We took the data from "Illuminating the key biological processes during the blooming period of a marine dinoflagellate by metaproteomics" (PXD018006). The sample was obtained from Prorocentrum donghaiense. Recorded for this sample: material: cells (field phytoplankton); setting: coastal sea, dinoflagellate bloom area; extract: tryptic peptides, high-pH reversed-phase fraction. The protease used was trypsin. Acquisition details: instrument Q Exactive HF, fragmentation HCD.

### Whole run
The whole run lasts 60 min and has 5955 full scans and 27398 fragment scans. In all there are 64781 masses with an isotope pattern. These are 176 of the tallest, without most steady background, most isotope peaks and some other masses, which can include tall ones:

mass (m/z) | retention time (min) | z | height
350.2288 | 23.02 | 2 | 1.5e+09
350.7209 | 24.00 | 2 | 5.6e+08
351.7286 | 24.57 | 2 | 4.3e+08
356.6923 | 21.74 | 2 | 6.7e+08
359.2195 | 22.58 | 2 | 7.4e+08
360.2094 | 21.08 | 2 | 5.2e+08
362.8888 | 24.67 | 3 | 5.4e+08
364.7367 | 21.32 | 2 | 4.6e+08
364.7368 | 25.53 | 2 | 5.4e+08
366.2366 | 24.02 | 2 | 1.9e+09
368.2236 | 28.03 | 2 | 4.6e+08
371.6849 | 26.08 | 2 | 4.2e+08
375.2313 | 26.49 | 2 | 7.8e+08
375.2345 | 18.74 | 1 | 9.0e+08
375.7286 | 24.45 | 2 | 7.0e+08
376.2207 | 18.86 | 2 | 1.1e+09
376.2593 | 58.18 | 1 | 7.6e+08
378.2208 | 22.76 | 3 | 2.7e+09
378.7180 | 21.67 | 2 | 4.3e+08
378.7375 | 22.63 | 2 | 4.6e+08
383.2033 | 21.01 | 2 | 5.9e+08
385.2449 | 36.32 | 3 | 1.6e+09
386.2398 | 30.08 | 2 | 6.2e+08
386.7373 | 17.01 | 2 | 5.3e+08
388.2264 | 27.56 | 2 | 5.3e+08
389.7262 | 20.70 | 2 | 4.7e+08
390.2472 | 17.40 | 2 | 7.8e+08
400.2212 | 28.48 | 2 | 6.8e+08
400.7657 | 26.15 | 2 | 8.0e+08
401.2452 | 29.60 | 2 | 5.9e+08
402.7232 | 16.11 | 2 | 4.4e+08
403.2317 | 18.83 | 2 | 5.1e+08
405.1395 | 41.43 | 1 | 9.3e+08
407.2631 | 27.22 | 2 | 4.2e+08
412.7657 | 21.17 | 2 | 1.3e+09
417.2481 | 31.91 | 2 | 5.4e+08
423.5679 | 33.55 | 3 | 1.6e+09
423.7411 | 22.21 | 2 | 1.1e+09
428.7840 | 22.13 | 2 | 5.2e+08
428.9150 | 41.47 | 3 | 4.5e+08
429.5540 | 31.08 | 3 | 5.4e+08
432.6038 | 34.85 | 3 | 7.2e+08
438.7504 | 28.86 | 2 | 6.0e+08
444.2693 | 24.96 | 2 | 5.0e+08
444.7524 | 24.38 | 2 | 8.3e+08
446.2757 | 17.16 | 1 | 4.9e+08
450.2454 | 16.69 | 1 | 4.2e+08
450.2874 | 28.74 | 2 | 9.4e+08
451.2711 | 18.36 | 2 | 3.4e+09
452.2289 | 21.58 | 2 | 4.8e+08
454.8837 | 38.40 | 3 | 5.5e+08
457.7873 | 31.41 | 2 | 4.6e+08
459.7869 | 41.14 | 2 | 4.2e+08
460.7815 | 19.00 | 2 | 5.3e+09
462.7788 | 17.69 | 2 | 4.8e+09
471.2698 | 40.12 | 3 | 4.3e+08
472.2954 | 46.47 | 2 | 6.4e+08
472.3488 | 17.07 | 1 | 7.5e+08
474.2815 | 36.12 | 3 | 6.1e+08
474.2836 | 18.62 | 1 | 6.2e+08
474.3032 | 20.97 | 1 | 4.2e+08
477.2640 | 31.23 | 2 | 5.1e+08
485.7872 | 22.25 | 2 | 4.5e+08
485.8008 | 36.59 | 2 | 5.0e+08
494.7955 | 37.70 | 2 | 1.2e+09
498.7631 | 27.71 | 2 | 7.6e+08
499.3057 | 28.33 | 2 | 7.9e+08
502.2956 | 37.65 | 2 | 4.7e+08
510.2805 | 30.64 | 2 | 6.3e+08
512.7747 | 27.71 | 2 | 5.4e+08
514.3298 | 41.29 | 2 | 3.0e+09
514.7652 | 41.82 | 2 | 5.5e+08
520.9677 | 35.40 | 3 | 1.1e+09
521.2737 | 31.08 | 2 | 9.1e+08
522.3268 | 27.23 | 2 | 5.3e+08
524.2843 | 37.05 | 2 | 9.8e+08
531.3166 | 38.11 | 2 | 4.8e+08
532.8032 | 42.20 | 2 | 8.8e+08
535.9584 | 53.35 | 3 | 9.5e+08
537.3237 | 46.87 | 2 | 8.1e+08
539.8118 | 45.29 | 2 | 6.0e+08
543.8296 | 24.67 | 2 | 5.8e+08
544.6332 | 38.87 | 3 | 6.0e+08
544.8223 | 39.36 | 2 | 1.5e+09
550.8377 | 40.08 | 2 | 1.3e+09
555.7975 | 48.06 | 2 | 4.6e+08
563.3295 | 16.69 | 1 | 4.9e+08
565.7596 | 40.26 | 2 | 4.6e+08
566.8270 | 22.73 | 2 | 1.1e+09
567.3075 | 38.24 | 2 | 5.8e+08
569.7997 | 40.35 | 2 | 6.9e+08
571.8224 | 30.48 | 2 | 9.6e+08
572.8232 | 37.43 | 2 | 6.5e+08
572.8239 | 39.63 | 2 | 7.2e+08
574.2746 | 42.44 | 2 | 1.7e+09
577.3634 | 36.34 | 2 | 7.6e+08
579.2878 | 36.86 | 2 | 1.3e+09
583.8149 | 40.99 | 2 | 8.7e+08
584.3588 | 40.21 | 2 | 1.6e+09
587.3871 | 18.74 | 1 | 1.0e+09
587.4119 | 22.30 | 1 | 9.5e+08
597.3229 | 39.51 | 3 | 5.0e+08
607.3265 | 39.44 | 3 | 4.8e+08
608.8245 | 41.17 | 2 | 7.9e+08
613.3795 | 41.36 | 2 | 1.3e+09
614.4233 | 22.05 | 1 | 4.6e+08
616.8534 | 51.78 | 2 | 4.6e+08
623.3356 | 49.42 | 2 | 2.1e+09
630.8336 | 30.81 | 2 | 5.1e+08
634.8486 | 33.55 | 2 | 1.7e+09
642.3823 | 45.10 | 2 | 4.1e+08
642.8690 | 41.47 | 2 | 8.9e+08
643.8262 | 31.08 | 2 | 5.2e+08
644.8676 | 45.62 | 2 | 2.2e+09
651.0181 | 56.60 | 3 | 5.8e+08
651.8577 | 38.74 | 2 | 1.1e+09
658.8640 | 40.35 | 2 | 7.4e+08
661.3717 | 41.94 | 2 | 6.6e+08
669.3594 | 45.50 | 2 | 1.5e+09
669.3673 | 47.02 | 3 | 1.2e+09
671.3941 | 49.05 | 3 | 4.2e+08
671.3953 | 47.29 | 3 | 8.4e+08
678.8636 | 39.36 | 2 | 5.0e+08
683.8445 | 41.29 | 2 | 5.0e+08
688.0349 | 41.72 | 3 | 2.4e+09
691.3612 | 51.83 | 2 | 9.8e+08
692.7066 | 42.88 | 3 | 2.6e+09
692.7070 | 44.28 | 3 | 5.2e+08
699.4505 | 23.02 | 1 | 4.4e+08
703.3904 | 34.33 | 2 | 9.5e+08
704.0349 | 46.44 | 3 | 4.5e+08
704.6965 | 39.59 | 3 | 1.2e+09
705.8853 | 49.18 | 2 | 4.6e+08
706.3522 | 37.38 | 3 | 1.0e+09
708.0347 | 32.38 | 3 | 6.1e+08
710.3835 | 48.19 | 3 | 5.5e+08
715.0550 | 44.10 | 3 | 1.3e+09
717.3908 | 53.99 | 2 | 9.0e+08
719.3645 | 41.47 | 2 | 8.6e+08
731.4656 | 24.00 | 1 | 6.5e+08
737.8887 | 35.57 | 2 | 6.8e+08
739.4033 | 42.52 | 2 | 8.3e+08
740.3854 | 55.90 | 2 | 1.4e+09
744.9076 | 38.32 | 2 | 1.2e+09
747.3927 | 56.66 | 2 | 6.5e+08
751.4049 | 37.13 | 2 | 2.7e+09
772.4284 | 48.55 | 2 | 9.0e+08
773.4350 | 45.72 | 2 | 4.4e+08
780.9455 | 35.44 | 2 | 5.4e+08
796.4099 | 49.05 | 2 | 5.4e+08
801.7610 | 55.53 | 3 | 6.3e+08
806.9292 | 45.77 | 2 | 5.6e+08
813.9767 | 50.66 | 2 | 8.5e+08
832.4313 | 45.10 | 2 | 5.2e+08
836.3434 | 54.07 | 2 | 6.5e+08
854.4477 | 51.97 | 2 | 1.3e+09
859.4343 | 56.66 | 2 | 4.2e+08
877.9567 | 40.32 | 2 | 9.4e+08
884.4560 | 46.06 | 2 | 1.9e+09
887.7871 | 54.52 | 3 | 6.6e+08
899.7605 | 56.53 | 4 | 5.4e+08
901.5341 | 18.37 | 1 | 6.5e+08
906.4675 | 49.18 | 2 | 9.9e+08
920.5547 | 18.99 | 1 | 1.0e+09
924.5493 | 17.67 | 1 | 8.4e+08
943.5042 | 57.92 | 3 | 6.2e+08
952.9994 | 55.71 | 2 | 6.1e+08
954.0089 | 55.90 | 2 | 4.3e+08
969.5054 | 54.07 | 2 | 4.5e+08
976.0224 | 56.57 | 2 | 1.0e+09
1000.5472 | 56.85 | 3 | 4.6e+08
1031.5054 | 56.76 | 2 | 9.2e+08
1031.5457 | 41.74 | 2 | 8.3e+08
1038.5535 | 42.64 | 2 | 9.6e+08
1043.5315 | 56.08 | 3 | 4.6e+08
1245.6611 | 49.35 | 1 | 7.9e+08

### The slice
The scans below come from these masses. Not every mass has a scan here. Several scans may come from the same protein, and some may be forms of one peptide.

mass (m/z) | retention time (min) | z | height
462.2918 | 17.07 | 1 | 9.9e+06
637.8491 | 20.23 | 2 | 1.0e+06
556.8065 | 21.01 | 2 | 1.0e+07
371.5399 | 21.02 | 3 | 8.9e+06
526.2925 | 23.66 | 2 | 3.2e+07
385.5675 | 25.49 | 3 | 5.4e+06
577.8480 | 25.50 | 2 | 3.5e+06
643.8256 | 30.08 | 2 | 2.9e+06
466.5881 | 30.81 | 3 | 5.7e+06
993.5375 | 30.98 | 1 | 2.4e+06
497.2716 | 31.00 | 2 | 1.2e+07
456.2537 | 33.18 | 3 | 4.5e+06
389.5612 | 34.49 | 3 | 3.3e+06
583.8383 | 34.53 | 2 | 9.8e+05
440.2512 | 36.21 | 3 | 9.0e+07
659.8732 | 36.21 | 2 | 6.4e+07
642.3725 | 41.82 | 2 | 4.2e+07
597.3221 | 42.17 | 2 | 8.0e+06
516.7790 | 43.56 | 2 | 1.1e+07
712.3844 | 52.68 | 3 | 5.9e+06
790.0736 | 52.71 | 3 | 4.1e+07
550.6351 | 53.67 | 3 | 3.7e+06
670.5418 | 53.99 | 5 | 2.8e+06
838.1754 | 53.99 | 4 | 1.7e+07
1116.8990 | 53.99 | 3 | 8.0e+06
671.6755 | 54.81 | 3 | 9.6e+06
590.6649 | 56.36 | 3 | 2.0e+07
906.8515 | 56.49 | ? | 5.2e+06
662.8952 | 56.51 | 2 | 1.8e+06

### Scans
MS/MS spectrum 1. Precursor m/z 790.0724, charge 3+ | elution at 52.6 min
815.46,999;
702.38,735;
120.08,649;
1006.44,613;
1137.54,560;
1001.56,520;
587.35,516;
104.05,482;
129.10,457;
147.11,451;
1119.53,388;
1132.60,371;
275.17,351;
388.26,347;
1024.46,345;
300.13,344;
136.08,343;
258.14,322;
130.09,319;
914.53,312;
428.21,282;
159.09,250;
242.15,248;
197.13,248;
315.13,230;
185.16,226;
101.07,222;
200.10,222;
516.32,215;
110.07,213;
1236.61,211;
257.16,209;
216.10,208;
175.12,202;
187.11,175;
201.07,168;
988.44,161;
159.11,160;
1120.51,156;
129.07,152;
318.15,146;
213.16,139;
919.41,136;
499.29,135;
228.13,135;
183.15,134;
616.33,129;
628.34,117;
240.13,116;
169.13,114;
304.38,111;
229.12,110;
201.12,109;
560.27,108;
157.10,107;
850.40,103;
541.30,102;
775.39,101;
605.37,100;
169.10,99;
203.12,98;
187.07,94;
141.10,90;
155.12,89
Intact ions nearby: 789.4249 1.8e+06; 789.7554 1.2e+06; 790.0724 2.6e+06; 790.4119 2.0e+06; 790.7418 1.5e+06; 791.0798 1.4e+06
ID: VPYTTSGSGSSLVMSVLDAQIQK, probability 99%
Fragment assignments:
* 147.11 = y1
* 275.17 = y2
* 388.26 = y3
* 516.32 = y4
* 587.35 = y5
* 702.38 = y6
* 815.46 = y7
* 914.53 = y8
* 1001.56 = y9
* 1132.60 = y10
* 616.33 = y11^2
* 197.13 = b2
* 850.40 = b9
* 1024.46 = b11
* 1137.54 = b12
* 1236.61 = b13
* 129.10 = y1-18
* 130.09 = y1-17
* 257.16 = y2-18
* 258.14 = y2-17
* 499.29 = y4-17
* 919.41 = b10-18
* 1006.44 = b11-18
* 1119.53 = b12-18
* 169.13 = a2
* 159.11 = internal SV-28
* 169.10 = internal SV-18
* 185.16 = internal LV-28
* 187.07 = internal DA
* 187.11 = internal SV
* 200.10 = internal AQ
* 201.12 = internal SL
* 213.16 = internal LV
* 229.12 = internal LD
* 242.15 = internal QI
* 300.13 = internal VMS-18
* 315.13 = internal DAQ
* 318.15 = internal VMS
* 428.21 = internal LDAQ
* 101.07 = imm(Q)
* 104.05 = imm(M)
* 136.08 = imm(Y)

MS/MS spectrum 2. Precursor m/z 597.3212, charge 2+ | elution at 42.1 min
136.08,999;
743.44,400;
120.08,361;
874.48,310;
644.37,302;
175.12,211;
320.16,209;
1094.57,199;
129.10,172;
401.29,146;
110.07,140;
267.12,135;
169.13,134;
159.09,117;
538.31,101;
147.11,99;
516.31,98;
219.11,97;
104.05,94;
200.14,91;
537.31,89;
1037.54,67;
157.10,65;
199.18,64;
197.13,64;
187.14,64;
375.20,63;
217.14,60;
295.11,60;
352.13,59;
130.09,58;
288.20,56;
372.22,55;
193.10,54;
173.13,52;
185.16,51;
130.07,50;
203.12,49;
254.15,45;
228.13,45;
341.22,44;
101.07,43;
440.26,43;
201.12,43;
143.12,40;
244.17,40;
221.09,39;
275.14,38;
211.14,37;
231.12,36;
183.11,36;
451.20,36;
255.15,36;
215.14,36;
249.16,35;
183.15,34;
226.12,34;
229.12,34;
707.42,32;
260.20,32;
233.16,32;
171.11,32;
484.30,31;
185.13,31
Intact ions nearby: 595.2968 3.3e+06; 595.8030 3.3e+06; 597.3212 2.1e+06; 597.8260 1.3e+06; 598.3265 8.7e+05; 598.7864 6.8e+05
ID: VGYMVQDLLR, probability 99%
Fragment assignments:
* 175.12 = y1
* 288.20 = y2
* 401.29 = y3
* 516.31 = y4
* 644.37 = y5
* 743.44 = y6
* 372.22 = y6^2
* 874.48 = y7
* 1037.54 = y8
* 1094.57 = y9
* 157.10 = b2
* 320.16 = b3
* 451.20 = b4
* 129.10 = a2
* 193.10 = internal GY-28
* 200.14 = internal VQ-28
* 201.12 = internal DL-28
* 203.12 = internal MV-28
* 221.09 = internal GY
* 228.13 = internal VQ
* 229.12 = internal DL
* 231.12 = internal MV
* 267.12 = internal YM-28
* 295.11 = internal YM
* 352.13 = internal GYM
* 101.07 = imm(Q)
* 104.05 = imm(M)
* 136.08 = imm(Y)

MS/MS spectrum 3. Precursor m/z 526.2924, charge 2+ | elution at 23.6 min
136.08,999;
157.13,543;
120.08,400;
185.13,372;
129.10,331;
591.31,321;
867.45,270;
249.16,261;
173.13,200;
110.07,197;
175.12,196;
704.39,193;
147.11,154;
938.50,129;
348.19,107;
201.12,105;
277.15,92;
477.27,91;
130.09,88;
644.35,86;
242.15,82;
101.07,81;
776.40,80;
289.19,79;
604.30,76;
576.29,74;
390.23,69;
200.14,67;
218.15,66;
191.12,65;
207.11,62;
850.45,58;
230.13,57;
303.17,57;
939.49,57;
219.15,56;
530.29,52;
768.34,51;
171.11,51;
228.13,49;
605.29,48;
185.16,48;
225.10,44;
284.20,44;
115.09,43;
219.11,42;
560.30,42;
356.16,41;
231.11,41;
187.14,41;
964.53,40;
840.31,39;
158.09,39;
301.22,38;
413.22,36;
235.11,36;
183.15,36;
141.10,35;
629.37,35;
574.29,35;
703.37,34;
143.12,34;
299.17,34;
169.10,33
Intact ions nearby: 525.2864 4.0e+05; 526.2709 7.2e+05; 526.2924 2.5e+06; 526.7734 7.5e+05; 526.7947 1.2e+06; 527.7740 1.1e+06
ID: LAYLNSTAAK, probability 99%
Fragment assignments:
* 147.11 = y1
* 218.15 = y2
* 289.19 = y3
* 390.23 = y4
* 477.27 = y5
* 591.31 = y6
* 704.39 = y7
* 867.45 = y8
* 938.50 = y9
* 185.13 = b2
* 348.19 = b3
* 129.10 = y1-18
* 130.09 = y1-17
* 200.14 = y2-18
* 201.12 = y2-17
* 230.13 = y5-18^2
* 574.29 = y6-17
* 157.13 = a2
* 207.11 = internal AY-28
* 228.13 = internal LN
* 235.11 = internal AY
* 249.16 = internal YL-28
* 277.15 = internal YL
* 136.08 = imm(Y)

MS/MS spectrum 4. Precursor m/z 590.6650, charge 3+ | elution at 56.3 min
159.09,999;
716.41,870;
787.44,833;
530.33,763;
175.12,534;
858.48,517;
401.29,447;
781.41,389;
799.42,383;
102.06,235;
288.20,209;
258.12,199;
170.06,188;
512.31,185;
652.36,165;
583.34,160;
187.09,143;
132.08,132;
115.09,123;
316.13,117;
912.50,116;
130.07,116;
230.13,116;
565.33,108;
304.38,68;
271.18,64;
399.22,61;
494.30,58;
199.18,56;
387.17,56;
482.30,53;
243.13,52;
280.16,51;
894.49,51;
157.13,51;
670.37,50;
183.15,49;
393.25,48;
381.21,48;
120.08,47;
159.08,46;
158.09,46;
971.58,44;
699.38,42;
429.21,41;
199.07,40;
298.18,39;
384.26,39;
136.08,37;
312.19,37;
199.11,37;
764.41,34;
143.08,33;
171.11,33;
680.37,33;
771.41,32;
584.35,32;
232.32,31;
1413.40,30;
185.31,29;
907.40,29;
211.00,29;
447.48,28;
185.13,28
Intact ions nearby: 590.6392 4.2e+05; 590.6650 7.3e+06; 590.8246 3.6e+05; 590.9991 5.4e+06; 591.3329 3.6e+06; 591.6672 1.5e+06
ID: APLSLTSELAAWELIR, probability 98%
Fragment assignments:
* 175.12 = y1
* 288.20 = y2
* 401.29 = y3
* 530.33 = y4
* 716.41 = y5
* 787.44 = y6
* 858.48 = y7
* 971.58 = y8
* 482.30 = b5
* 583.34 = b6
* 670.37 = b7
* 799.42 = b8
* 912.50 = b9
* 158.09 = y1-17
* 271.18 = y2-17
* 384.26 = y3-17
* 512.31 = y4-18
* 699.38 = y5-17
* 565.33 = b6-18
* 652.36 = b7-18
* 781.41 = b8-18
* 894.49 = b9-18
* 115.09 = internal AA-28
* 143.08 = internal AA
* 157.13 = internal LA-28
* 185.13 = internal LA
* 230.13 = internal AW-28
* 243.13 = internal EL
* 258.12 = internal AW
* 280.16 = internal PLS-18
* 298.18 = internal PLS
* 316.13 = internal WE
* 387.17 = internal AWE
* 429.21 = internal WEL
* 102.06 = imm(E)
* 159.09 = imm(W)

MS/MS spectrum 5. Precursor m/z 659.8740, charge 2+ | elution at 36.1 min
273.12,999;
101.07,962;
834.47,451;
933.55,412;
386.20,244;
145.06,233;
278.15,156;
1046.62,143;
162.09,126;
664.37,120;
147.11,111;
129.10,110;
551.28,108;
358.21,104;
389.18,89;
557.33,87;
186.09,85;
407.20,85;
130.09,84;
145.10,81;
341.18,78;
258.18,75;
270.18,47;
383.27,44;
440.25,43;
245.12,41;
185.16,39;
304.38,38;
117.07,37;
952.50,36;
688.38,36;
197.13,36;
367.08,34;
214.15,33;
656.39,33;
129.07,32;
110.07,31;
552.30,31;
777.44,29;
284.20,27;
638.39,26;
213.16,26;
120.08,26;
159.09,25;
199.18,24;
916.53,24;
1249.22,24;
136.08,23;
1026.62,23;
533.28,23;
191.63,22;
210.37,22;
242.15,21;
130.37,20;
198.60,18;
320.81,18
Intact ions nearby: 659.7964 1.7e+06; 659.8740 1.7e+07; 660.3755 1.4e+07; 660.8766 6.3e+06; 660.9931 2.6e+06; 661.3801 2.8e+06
ID: SGQIVGILKEM(ox)K, probability 99%
Fragment assignments:
* 147.11 = y1
* 551.28 = y4
* 664.37 = y5
* 777.44 = y6
* 834.47 = y7
* 933.55 = y8
* 1046.62 = y9
* 145.06 = b2
* 273.12 = b3
* 386.20 = b4
* 129.10 = y1-18
* 130.09 = y1-17
* 533.28 = y4-18
* 117.07 = a2
* 245.12 = a3
* 358.21 = a4
* 185.16 = internal IV-28
* 186.09 = internal GQ
* 213.16 = internal IV
* 214.15 = internal QI-28
* 242.15 = internal QI
* 270.18 = internal IVG
* 284.20 = internal GIL
* 383.27 = internal IVGI
* 101.07 = imm(Q)

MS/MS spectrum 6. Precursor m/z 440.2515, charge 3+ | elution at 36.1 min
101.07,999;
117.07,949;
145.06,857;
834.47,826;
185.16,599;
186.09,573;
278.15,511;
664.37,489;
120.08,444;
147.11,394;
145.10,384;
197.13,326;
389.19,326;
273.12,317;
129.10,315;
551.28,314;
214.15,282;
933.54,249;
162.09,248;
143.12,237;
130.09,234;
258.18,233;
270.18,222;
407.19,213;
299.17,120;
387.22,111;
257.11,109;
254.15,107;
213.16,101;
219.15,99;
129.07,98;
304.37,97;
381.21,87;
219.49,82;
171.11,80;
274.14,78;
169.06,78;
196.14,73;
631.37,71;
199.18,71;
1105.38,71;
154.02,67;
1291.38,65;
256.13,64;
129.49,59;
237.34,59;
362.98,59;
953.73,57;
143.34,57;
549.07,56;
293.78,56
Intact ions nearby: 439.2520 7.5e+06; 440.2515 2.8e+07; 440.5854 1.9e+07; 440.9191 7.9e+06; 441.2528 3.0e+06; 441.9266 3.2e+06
The same neutral mass as scan 5, in a different charge state and at about the same time. The peaks in common include that scan's b2, b3, y1, y4, y5, y7 and y8.
ID: SGQIVGILKEM(ox)K, probability 99%
Fragment assignments:
* 147.11 = y1
* 551.28 = y4
* 664.37 = y5
* 834.47 = y7
* 933.54 = y8
* 145.06 = b2
* 273.12 = b3
* 129.10 = y1-18
* 130.09 = y1-17
* 117.07 = a2
* 270.18 = internal IVG
* 299.17 = internal GQI
* 101.07 = imm(Q)

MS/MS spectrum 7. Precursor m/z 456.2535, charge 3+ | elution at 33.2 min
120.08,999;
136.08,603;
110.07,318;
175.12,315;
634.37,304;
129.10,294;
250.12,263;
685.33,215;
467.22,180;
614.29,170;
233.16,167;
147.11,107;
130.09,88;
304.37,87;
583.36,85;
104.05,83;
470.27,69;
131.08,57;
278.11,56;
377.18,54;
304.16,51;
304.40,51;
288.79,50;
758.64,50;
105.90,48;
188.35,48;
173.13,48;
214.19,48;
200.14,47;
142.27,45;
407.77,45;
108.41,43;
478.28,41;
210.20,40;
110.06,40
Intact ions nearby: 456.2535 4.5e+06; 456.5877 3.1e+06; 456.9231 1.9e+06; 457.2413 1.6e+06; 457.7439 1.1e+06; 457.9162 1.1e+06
ID: KAQAALVAFYER, probability 99%
Fragment assignments:
* 175.12 = y1
* 304.16 = y2
* 467.22 = y3
* 614.29 = y4
* 685.33 = y5
* 200.14 = b2
* 470.27 = b5
* 583.36 = b6
* 120.08 = imm(F)
* 136.08 = imm(Y)

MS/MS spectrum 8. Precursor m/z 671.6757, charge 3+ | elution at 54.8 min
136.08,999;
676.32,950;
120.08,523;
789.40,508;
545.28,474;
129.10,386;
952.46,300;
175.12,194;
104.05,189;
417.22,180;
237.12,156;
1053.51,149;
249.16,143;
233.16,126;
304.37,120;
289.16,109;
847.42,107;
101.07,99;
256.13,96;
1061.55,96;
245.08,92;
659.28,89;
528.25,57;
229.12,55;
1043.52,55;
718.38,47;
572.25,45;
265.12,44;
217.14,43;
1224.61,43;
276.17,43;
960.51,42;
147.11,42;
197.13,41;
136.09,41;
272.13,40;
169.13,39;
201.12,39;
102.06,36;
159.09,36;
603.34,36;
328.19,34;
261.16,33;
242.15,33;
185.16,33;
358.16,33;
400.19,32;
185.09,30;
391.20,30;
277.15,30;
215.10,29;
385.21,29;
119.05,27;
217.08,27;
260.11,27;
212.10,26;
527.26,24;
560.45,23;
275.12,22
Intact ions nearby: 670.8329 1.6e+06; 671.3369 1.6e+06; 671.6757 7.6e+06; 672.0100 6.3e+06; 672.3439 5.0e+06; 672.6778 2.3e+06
ID: FKDLVDELTYIMQQNR, probability 98%
Fragment assignments:
* 175.12 = y1
* 289.16 = y2
* 417.22 = y3
* 545.28 = y4
* 676.32 = y5
* 789.40 = y6
* 952.46 = y7
* 1053.51 = y8
* 527.26 = y8^2
* 276.17 = b2
* 391.20 = b3
* 603.34 = b5
* 718.38 = b6
* 847.42 = b7
* 960.51 = b8
* 1061.55 = b9
* 1224.61 = b10
* 272.13 = y2-17
* 400.19 = y3-17
* 528.25 = y4-17
* 659.28 = y5-17
* 1043.52 = b9-18
* 201.12 = internal DL-28
* 215.10 = internal VD
* 217.08 = internal DE-28
* 229.12 = internal DL
* 237.12 = internal TY-28
* 245.08 = internal DE
* 249.16 = internal YI-28
* 260.11 = internal MQ
* 265.12 = internal TY
* 277.15 = internal YI
* 328.19 = internal DLV
* 358.16 = internal DEL
* 101.07 = imm(Q)
* 102.06 = imm(E)
* 104.05 = imm(M)
* 120.08 = imm(F)
* 136.08 = imm(Y)

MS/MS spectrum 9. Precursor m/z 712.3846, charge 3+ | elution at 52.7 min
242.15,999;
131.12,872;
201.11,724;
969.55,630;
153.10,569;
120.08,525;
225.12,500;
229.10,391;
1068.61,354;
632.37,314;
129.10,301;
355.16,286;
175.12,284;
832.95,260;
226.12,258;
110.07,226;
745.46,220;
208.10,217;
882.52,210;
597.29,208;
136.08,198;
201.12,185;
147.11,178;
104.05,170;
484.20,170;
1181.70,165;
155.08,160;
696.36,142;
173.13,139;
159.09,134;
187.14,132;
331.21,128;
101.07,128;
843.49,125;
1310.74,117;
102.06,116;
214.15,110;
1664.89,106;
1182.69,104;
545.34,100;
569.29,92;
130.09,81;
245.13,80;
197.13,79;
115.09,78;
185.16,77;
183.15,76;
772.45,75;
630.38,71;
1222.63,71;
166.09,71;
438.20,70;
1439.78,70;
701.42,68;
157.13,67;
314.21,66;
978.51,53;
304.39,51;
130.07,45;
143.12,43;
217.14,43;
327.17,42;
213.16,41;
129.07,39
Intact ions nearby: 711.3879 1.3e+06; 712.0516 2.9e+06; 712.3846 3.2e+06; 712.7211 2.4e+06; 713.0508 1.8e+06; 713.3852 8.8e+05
ID: ILPM(ox)PGAEELVSHLSTLGVR, probability 90%
Fragment assignments:
* 175.12 = y1
* 331.21 = y3
* 545.34 = y5
* 632.37 = y6
* 745.46 = y7
* 882.52 = y8
* 969.55 = y9
* 1068.61 = y10
* 1181.70 = y11
* 1310.74 = y12
* 1439.78 = y13
* 1664.89 = y16
* 832.95 = y16^2
* 226.12 = internal PGA
* 355.16 = internal PGAE
* 484.20 = internal PGAEE
* 597.29 = internal PGAEEL
* 102.06 = imm(E)
* 104.05 = imm(M)
* 110.07 = imm(H)

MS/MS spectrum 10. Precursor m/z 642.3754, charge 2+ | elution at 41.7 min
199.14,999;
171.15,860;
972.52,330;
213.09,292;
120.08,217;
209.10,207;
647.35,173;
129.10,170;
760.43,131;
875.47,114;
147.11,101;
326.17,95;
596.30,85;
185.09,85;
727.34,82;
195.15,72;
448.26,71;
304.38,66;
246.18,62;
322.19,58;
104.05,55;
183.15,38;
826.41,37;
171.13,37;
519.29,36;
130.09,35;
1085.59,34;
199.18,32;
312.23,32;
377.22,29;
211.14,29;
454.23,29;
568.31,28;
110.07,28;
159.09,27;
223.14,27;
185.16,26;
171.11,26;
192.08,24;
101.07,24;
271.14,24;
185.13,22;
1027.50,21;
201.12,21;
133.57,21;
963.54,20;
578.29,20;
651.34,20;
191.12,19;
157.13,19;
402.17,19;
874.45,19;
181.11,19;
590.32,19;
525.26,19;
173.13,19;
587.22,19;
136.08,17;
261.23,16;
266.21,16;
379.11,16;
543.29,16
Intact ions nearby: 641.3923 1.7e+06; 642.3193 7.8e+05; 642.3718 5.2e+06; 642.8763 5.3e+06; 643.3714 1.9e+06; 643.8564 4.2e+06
ID: VVLPDLGAAAMVK, probability 99%
Fragment assignments:
* 147.11 = y1
* 246.18 = y2
* 377.22 = y3
* 448.26 = y4
* 519.29 = y5
* 590.32 = y6
* 647.35 = y7
* 760.43 = y8
* 875.47 = y9
* 972.52 = y10
* 1085.59 = y11
* 199.14 = b2
* 312.23 = b3
* 129.10 = y1-18
* 130.09 = y1-17
* 171.15 = a2
* 171.11 = internal LG
* 183.15 = internal LP-28
* 185.09 = internal PD-28
* 211.14 = internal LP
* 213.09 = internal PD
* 271.14 = internal GAAA
* 326.17 = internal LPD
* 454.23 = internal PDLGA
* 525.26 = internal PDLGAA
* 104.05 = imm(M)

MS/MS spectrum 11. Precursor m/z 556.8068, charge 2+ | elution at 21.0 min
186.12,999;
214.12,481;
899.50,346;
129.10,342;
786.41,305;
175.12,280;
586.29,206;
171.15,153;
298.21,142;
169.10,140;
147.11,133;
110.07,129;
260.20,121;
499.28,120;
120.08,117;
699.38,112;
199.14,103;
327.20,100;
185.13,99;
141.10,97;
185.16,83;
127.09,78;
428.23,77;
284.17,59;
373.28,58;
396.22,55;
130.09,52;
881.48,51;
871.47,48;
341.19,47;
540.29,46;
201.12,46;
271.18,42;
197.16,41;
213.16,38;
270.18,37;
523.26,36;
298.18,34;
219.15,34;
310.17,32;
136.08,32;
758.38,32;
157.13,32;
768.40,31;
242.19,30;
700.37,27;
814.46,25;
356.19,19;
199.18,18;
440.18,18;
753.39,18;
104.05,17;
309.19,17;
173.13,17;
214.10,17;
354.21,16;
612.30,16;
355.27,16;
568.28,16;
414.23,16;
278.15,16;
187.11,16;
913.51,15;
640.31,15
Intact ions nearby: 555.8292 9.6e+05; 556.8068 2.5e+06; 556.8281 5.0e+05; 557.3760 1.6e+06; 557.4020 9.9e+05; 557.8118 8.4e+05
ID: NVLSISASGHK, probability 99%
Fragment assignments:
* 147.11 = y1
* 284.17 = y2
* 341.19 = y3
* 428.23 = y4
* 586.29 = y6
* 699.38 = y7
* 786.41 = y8
* 899.50 = y9
* 214.12 = b2
* 327.20 = b3
* 414.23 = b4
* 129.10 = y1-18
* 130.09 = y1-17
* 568.28 = y6-18
* 768.40 = y8-18
* 881.48 = y9-18
* 309.19 = b3-18
* 310.17 = b3-17
* 396.22 = b4-18
* 186.12 = a2
* 173.13 = internal LS-28
* 185.16 = internal VL-28
* 201.12 = internal LS
* 213.16 = internal VL
* 110.07 = imm(H)

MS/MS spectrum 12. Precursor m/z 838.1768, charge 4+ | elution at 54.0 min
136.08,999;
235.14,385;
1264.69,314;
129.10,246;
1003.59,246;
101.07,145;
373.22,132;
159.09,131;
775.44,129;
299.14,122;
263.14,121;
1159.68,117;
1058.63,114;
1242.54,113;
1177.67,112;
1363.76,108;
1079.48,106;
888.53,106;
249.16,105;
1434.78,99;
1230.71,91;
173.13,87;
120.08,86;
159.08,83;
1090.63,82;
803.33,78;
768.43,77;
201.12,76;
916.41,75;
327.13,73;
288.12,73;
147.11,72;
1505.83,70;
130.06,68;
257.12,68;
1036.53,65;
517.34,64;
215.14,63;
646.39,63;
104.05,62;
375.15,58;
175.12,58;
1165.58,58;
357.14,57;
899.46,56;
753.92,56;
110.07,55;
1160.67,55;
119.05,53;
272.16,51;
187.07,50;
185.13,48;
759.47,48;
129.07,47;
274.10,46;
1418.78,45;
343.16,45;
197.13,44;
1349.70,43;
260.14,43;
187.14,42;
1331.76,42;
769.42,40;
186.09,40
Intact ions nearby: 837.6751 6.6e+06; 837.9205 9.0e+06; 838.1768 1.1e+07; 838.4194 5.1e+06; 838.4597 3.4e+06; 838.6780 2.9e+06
ID: MKEGQNDIYYITGESIAAVSSSPFLETLRK isolated at M+2, probability 99%
Fragment assignments:
* 147.11 = y1
* 517.34 = y4
* 646.39 = y5
* 759.47 = y6
* 1003.59 = y8
* 1090.63 = y9
* 1177.67 = y10
* 1264.69 = y11
* 1363.76 = y12
* 1434.78 = y13
* 1505.83 = y14
* 260.14 = b2
* 803.33 = b7
* 916.41 = b8
* 1079.48 = b9
* 1242.54 = b10
* 129.10 = y1-18
* 888.53 = y7-18
* 159.08 = internal TG
* 173.13 = internal SI-28
* 185.13 = internal IA
* 186.09 = internal GQ
* 187.07 = internal EG
* 187.14 = internal IT-28
* 197.13 = internal IT-18
* 201.12 = internal SI
* 215.14 = internal IT
* 272.16 = internal ITG
* 274.10 = internal GES
* 288.12 = internal TGE
* 299.14 = internal YY-28
* 327.13 = internal YY
* 343.16 = internal NDI
* 375.15 = internal TGES
* 101.07 = imm(Q)
* 104.05 = imm(M)
* 120.08 = imm(F)
* 136.08 = imm(Y)

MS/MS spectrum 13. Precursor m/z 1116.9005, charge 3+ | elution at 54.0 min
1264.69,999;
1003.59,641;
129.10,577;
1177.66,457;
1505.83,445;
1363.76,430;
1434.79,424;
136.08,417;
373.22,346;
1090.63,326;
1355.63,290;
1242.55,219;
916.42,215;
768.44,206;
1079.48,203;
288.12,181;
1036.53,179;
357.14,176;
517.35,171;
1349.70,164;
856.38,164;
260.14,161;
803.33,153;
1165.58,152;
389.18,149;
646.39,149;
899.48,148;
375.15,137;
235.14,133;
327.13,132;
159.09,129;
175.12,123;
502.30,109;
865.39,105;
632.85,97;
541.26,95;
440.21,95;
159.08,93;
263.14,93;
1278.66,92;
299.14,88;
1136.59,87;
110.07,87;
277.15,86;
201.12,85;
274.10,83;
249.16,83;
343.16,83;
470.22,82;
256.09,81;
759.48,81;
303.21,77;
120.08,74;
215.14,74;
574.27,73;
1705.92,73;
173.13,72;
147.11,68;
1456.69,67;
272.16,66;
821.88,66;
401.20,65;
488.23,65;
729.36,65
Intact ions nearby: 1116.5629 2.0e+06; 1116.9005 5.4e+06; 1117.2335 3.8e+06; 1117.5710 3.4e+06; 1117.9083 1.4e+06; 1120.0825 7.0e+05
ID: MKEGQNDIYYITGESIAAVSSSPFLETLRK isolated at M+1, probability 99%
Fragment assignments:
* 147.11 = y1
* 303.21 = y2
* 517.35 = y4
* 646.39 = y5
* 759.48 = y6
* 1003.59 = y8
* 502.30 = y8^2
* 1090.63 = y9
* 1177.66 = y10
* 1264.69 = y11
* 632.85 = y11^2
* 1363.76 = y12
* 1434.79 = y13
* 1505.83 = y14
* 260.14 = b2
* 389.18 = b3
* 574.27 = b5
* 803.33 = b7
* 916.42 = b8
* 1079.48 = b9
* 1242.55 = b10
* 1355.63 = b11
* 1456.69 = b12
* 821.88 = b14^2
* 865.39 = b15^2
* 129.10 = y1-18
* 856.38 = b15-18^2
* 159.08 = internal TG
* 173.13 = internal SI-28
* 201.12 = internal SI
* 215.14 = internal IT
* 249.16 = internal IY-28
* 256.09 = internal GES-18
* 272.16 = internal ITG
* 274.10 = internal GES
* 277.15 = internal IY
* 288.12 = internal TGE
* 299.14 = internal YY-28
* 327.13 = internal YY
* 375.15 = internal TGES
* 401.20 = internal ITGE
* 440.21 = internal IYY
* 541.26 = internal YYIT
* 120.08 = imm(F)
* 136.08 = imm(Y)

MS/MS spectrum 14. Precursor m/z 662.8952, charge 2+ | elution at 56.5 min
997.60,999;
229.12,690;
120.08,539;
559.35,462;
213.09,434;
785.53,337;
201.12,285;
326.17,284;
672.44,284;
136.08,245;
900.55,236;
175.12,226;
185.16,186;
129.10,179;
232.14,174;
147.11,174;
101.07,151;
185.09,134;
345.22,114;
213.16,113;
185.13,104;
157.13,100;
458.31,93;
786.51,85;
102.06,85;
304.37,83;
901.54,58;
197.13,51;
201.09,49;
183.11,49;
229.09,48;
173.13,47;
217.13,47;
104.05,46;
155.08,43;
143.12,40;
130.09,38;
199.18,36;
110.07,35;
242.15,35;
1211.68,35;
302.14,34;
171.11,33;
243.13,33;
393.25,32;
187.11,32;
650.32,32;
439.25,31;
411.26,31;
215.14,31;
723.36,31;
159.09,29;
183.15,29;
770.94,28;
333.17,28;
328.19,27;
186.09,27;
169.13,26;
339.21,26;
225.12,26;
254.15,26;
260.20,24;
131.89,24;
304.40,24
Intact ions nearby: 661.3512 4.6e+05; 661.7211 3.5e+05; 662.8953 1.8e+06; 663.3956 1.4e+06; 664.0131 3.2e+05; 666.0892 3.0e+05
ID: LDVPDLLTLLGR, probability 99%
Fragment assignments:
* 175.12 = y1
* 232.14 = y2
* 345.22 = y3
* 458.31 = y4
* 559.35 = y5
* 672.44 = y6
* 785.53 = y7
* 900.55 = y8
* 997.60 = y9
* 1211.68 = y11
* 229.12 = b2
* 328.19 = b3
* 201.12 = a2
* 143.12 = internal LG-28
* 169.13 = internal VP-28
* 171.11 = internal LG
* 185.09 = internal PD-28
* 197.13 = internal VP
* 213.09 = internal PD
* 215.14 = internal LT
* 326.17 = internal PDL

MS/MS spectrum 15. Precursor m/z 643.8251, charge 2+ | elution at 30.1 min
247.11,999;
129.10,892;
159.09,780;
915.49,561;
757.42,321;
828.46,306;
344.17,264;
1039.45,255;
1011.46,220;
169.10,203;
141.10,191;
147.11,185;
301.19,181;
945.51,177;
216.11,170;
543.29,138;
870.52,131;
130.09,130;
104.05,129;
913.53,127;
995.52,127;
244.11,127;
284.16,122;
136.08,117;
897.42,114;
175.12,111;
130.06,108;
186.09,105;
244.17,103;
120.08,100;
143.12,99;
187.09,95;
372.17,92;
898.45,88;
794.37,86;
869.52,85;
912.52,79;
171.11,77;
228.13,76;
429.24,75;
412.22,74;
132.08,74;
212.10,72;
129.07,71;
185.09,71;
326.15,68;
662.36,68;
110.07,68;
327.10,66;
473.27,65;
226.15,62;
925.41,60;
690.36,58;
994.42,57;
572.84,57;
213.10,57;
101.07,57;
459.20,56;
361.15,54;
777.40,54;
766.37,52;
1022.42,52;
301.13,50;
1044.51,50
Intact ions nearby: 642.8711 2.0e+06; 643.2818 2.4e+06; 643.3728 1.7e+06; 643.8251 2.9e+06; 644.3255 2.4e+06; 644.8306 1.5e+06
ID: AGGWSALTNQGPK, probability 99%
Fragment assignments:
* 147.11 = y1
* 244.17 = y2
* 301.19 = y3
* 429.24 = y4
* 543.29 = y5
* 757.42 = y7
* 828.46 = y8
* 915.49 = y9
* 129.07 = b2
* 186.09 = b3
* 372.17 = b4
* 459.20 = b5
* 129.10 = y1-18
* 130.09 = y1-17
* 226.15 = y2-18
* 284.16 = y3-17
* 412.22 = y4-17
* 101.07 = a2
* 344.17 = a4
* 301.13 = internal GGW
* 159.09 = imm(W)

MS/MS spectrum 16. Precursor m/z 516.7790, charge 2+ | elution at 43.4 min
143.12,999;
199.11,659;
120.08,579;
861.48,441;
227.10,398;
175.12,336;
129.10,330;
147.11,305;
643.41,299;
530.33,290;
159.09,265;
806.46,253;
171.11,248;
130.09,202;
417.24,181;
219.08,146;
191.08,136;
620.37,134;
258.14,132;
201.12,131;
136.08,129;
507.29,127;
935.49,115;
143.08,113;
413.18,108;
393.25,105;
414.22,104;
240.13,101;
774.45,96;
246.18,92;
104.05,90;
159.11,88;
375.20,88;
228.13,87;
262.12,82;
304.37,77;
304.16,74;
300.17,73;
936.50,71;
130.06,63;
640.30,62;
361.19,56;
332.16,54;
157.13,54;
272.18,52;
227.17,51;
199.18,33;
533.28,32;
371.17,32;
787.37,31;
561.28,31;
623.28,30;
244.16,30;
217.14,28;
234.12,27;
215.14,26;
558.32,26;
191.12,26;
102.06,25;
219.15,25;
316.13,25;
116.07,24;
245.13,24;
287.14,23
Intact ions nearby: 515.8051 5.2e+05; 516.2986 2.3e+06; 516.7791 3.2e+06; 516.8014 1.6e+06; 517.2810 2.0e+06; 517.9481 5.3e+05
ID: PEWLNFVK, probability 99%
Fragment assignments:
* 147.11 = y1
* 246.18 = y2
* 393.25 = y3
* 507.29 = y4
* 620.37 = y5
* 806.46 = y6
* 935.49 = y7
* 227.10 = b2
* 413.18 = b3
* 640.30 = b5
* 787.37 = b6
* 129.10 = y1-18
* 130.09 = y1-17
* 623.28 = b5-17
* 199.11 = a2
* 361.19 = internal NFV
* 375.20 = internal LNF
* 561.28 = internal WLNF
* 102.06 = imm(E)
* 120.08 = imm(F)
* 159.09 = imm(W)

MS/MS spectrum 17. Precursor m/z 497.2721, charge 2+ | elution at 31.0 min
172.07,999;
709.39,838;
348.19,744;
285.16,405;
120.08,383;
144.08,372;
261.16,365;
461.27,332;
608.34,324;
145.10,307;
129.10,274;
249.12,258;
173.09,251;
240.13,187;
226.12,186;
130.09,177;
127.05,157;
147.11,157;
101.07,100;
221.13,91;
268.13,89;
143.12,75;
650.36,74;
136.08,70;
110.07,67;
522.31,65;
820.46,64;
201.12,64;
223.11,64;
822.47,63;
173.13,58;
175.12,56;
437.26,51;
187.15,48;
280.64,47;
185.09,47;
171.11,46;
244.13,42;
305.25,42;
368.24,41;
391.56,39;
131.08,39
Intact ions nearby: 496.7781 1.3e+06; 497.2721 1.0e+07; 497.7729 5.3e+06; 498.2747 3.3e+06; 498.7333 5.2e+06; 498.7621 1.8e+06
ID: NGITFISGGK, probability 99%
Fragment assignments:
* 147.11 = y1
* 261.16 = y3
* 348.19 = y4
* 461.27 = y5
* 608.34 = y6
* 709.39 = y7
* 822.47 = y8
* 172.07 = b2
* 285.16 = b3
* 129.10 = y1-18
* 130.09 = y1-17
* 244.13 = y3-17
* 268.13 = b3-17
* 144.08 = a2
* 143.12 = internal GI-28
* 171.11 = internal GI
* 173.13 = internal IS-28
* 201.12 = internal IS
* 221.13 = internal TF-28
* 249.12 = internal TF
* 120.08 = imm(F)

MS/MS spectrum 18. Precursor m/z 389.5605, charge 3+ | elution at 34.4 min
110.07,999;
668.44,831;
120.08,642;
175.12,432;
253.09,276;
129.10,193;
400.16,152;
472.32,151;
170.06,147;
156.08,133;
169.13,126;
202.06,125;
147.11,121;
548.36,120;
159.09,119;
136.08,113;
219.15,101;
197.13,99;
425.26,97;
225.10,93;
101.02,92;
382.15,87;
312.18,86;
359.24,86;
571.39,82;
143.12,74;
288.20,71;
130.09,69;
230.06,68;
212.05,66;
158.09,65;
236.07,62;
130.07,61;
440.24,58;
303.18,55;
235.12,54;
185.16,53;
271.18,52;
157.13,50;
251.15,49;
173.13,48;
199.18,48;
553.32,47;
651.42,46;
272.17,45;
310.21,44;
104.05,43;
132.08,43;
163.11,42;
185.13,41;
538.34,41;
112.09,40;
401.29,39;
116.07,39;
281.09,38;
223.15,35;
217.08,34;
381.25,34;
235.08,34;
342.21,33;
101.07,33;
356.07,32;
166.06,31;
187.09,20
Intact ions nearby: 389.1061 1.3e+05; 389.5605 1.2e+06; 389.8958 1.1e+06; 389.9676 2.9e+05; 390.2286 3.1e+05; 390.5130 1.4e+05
ID: VFDHPVLALR, probability 99%
Fragment assignments:
* 175.12 = y1
* 288.20 = y2
* 359.24 = y3
* 472.32 = y4
* 571.39 = y5
* 668.44 = y6
* 440.24 = b8^2
* 158.09 = y1-17
* 271.18 = y2-17
* 342.21 = y3-17
* 651.42 = y6-17
* 219.15 = a2
* 157.13 = internal LA-28
* 169.13 = internal PV-28
* 185.13 = internal LA
* 197.13 = internal PV
* 225.10 = internal DH-28
* 235.12 = internal HP
* 253.09 = internal DH
* 310.21 = internal PVL
* 381.25 = internal PVLA
* 400.16 = internal FDH
* 110.07 = imm(H)
* 112.09 = imm(R-17)
* 120.08 = imm(F)

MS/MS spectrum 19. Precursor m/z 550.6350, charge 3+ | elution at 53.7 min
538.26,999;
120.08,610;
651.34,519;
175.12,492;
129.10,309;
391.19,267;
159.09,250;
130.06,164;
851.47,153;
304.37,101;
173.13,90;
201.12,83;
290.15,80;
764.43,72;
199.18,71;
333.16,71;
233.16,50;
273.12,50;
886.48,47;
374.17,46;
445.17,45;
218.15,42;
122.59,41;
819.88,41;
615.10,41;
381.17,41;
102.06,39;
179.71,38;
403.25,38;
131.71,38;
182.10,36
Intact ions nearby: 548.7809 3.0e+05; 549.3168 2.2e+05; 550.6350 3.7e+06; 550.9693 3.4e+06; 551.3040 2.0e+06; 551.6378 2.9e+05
ID: LKEEWLSLLFTDR, probability 99%
Fragment assignments:
* 175.12 = y1
* 290.15 = y2
* 391.19 = y3
* 538.26 = y4
* 651.34 = y5
* 764.43 = y6
* 851.47 = y7
* 886.48 = b7
* 273.12 = y2-17
* 374.17 = y3-17
* 173.13 = internal LS-28
* 201.12 = internal LS
* 445.17 = internal EEW
* 102.06 = imm(E)
* 120.08 = imm(F)
* 159.09 = imm(W)

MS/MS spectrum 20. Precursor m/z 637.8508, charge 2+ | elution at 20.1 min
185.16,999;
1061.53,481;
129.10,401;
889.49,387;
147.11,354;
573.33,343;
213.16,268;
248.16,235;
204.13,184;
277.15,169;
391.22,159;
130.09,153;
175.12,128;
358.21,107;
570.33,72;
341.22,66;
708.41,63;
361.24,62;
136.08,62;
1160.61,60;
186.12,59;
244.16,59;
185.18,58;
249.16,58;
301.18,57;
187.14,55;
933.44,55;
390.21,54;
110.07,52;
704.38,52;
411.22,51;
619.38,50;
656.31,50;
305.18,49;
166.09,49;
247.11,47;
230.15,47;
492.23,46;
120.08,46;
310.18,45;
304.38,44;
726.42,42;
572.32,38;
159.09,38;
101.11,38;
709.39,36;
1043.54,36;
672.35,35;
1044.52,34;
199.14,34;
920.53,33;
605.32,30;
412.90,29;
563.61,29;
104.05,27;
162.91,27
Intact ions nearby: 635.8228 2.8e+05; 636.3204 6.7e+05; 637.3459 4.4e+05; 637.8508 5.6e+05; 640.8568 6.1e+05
ID: LVGDYRPPATGK isolated at M+1, probability 99%
Fragment assignments:
* 147.11 = y1
* 204.13 = y2
* 305.18 = y3
* 570.33 = y6
* 726.42 = y7
* 889.49 = y8
* 1061.53 = y10
* 1160.61 = y11
* 213.16 = b2
* 704.38 = b6
* 129.10 = y1-18
* 130.09 = y1-17
* 186.12 = y2-18
* 358.21 = y4-18
* 277.15 = y6-17^2
* 708.41 = y7-18
* 709.39 = y7-17
* 1043.54 = y10-18
* 1044.52 = y10-17
* 185.16 = a2
* 101.11 = imm(K)
* 136.08 = imm(Y)

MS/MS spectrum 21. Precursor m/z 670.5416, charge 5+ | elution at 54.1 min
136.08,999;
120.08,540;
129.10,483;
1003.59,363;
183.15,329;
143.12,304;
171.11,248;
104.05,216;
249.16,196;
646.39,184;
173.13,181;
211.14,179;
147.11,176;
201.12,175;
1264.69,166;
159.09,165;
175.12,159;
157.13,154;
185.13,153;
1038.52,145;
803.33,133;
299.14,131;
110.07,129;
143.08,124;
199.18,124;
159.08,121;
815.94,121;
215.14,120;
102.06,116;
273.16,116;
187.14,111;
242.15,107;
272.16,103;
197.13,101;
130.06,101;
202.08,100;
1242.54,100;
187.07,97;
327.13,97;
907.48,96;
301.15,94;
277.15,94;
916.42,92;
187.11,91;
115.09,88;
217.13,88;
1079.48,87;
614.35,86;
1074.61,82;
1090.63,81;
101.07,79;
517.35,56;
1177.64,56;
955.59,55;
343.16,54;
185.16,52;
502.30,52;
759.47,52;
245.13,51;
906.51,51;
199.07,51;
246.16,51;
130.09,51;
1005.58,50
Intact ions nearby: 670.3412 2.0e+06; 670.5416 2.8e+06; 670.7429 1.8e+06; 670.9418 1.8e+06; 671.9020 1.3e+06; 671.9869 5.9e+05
ID: MKEGQNDIYYITGESIAAVSSSPFLETLRK isolated at M+1, probability 90%
Fragment assignments:
* 147.11 = y1
* 517.35 = y4
* 646.39 = y5
* 759.47 = y6
* 1003.59 = y8
* 502.30 = y8^2
* 1090.63 = y9
* 1177.64 = y10
* 1264.69 = y11
* 803.33 = b7
* 916.42 = b8
* 1079.48 = b9
* 1242.54 = b10
* 129.10 = y1-18
* 130.09 = y1-17
* 242.15 = internal AAV
* 272.16 = internal ITG
* 343.16 = internal NDI
* 101.07 = imm(Q)
* 102.06 = imm(E)
* 104.05 = imm(M)
* 120.08 = imm(F)
* 136.08 = imm(Y)

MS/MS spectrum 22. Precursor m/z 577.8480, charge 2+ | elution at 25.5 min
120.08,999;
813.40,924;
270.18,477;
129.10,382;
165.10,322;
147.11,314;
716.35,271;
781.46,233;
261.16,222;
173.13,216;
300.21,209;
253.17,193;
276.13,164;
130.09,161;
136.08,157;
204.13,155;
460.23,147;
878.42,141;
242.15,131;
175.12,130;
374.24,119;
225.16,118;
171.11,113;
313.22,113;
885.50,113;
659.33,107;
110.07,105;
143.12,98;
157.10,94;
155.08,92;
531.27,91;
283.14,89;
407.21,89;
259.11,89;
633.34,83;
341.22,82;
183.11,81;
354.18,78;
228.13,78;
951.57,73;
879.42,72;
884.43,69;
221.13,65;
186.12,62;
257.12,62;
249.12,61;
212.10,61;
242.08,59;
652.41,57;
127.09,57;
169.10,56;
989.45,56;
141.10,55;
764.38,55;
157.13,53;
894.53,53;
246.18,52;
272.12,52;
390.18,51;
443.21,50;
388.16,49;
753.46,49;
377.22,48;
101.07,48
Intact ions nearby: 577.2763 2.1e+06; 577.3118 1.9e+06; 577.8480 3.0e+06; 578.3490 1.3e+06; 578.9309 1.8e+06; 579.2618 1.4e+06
ID: LRPTALELGGK, probability 95%
Fragment assignments:
* 147.11 = y1
* 204.13 = y2
* 261.16 = y3
* 374.24 = y4
* 885.50 = y9
* 652.41 = b6
* 781.46 = b7
* 894.53 = b8
* 951.57 = b9
* 129.10 = y1-18
* 130.09 = y1-17
* 186.12 = y2-18
* 253.17 = b2-17
* 753.46 = a7

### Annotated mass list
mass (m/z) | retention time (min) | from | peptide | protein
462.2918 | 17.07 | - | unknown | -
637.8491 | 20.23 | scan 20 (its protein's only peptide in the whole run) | LVGDYRPPATGK isolated at M+1 | Uncharacterized protein (A0ABN9VLX7) (rests on one peptide)
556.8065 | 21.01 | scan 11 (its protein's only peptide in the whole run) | NVLSISASGHK | glutamate decarboxylase (A0ABN9XC93) (rests on one peptide)
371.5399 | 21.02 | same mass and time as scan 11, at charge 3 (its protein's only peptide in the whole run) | NVLSISASGHK | glutamate decarboxylase (A0ABN9XC93) (rests on one peptide)
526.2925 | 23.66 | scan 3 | LAYLNSTAAK | glycerol-3-phosphate dehydrogenase (A0ABN9QWU4)
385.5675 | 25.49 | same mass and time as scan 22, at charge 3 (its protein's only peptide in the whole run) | LRPTALELGGK | aldehyde dehydrogenase (NAD(+)) (A0ABN9TR81) (rests on one peptide)
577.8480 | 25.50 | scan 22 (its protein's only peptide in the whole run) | LRPTALELGGK | aldehyde dehydrogenase (NAD(+)) (A0ABN9TR81) (rests on one peptide)
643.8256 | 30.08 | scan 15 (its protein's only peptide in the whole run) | AGGWSALTNQGPK | Protein kinase domain-containing protein (A0ABN9S449) (rests on one peptide)
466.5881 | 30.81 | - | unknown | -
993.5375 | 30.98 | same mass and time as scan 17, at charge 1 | NGITFISGGK | glycerol-3-phosphate dehydrogenase (A0ABN9QWU4)
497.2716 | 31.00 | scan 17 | NGITFISGGK | glycerol-3-phosphate dehydrogenase (A0ABN9QWU4)
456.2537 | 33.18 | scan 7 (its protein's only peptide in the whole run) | KAQAALVAFYER | Tyr recombinase domain-containing protein (A0ABN9VDA4) (rests on one peptide)
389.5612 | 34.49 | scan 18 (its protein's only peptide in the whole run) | VFDHPVLALR | Protein kinase domain-containing protein (A0ABN9Y2W7) (rests on one peptide)
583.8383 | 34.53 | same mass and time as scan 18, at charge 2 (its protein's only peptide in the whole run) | VFDHPVLALR | Protein kinase domain-containing protein (A0ABN9Y2W7) (rests on one peptide)
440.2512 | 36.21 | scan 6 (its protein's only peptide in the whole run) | SGQIVGILKEM(ox)K | Uncharacterized protein (A0ABN9VR52) (rests on one peptide)
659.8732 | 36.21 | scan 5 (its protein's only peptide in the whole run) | SGQIVGILKEM(ox)K | Uncharacterized protein (A0ABN9VR52) (rests on one peptide)
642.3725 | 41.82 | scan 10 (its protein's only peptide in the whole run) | VVLPDLGAAAMVK | Uncharacterized protein (A0ABN9QZ98) (rests on one peptide)
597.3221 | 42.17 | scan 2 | VGYMVQDLLR | VWFA domain-containing protein (A0ABN9VAB8)
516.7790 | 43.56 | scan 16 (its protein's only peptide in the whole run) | PEWLNFVK | Histidine kinase/HSP90-like ATPase domain-containing protein (A0ABN9UXP0) (rests on one peptide)
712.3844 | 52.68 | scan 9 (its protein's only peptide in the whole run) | ILPM(ox)PGAEELVSHLSTLGVR | Uncharacterized protein (A0ABN9UY43) (rests on one peptide)
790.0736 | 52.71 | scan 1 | VPYTTSGSGSSLVMSVLDAQIQK | Proteasome subunit beta (A0ABN9VSU4)
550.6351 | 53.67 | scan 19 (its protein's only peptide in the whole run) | LKEEWLSLLFTDR | J domain-containing protein (A0ABN9TRN4) (rests on one peptide)
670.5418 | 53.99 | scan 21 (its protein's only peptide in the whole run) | MKEGQNDIYYITGESIAAVSSSPFLETLRK isolated at M+1 | Histidine kinase/HSP90-like ATPase domain-containing protein (A0ABN9UXP0) (rests on one peptide)
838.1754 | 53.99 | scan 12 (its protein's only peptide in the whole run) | MKEGQNDIYYITGESIAAVSSSPFLETLRK isolated at M+2 | Histidine kinase/HSP90-like ATPase domain-containing protein (A0ABN9UXP0) (rests on one peptide)
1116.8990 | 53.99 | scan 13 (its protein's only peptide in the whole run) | MKEGQNDIYYITGESIAAVSSSPFLETLRK isolated at M+1 | Histidine kinase/HSP90-like ATPase domain-containing protein (A0ABN9UXP0) (rests on one peptide)
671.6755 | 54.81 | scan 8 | FKDLVDELTYIMQQNR | VWFA domain-containing protein (A0ABN9VAB8)
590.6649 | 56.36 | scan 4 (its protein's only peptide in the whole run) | APLSLTSELAAWELIR | Rubisco LSMT substrate-binding domain-containing protein (A0ABN9QQH0) (rests on one peptide)
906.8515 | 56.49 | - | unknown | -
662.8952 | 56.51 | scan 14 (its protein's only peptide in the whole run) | LDVPDLLTLLGR | Nuclear pore complex protein Nup85 (A0ABN9VVV7) (rests on one peptide)

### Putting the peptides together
- Scans 2 and 8: 2 peptides of VWFA domain-containing protein (PCOR1329_LOCUS55424, A0ABN9VAB8, Prorocentrum cordatum). These scans cover residues 42-51 and 325-340 of its 802 residues.
- Scans 3 and 17: 2 peptides of glycerol-3-phosphate dehydrogenase (PCOR1329_LOCUS14856, A0ABN9QWU4, Prorocentrum cordatum). These scans cover residues 487-496 and 642-651 of its 795 residues.
- Scans 12, 13, 16 and 21: 2 peptides of Histidine kinase/HSP90-like ATPase domain-containing protein (PCOR1329_LOCUS51559, A0ABN9UXP0, Prorocentrum cordatum). These scans cover residues 358-365 and 463-492 of its 709 residues.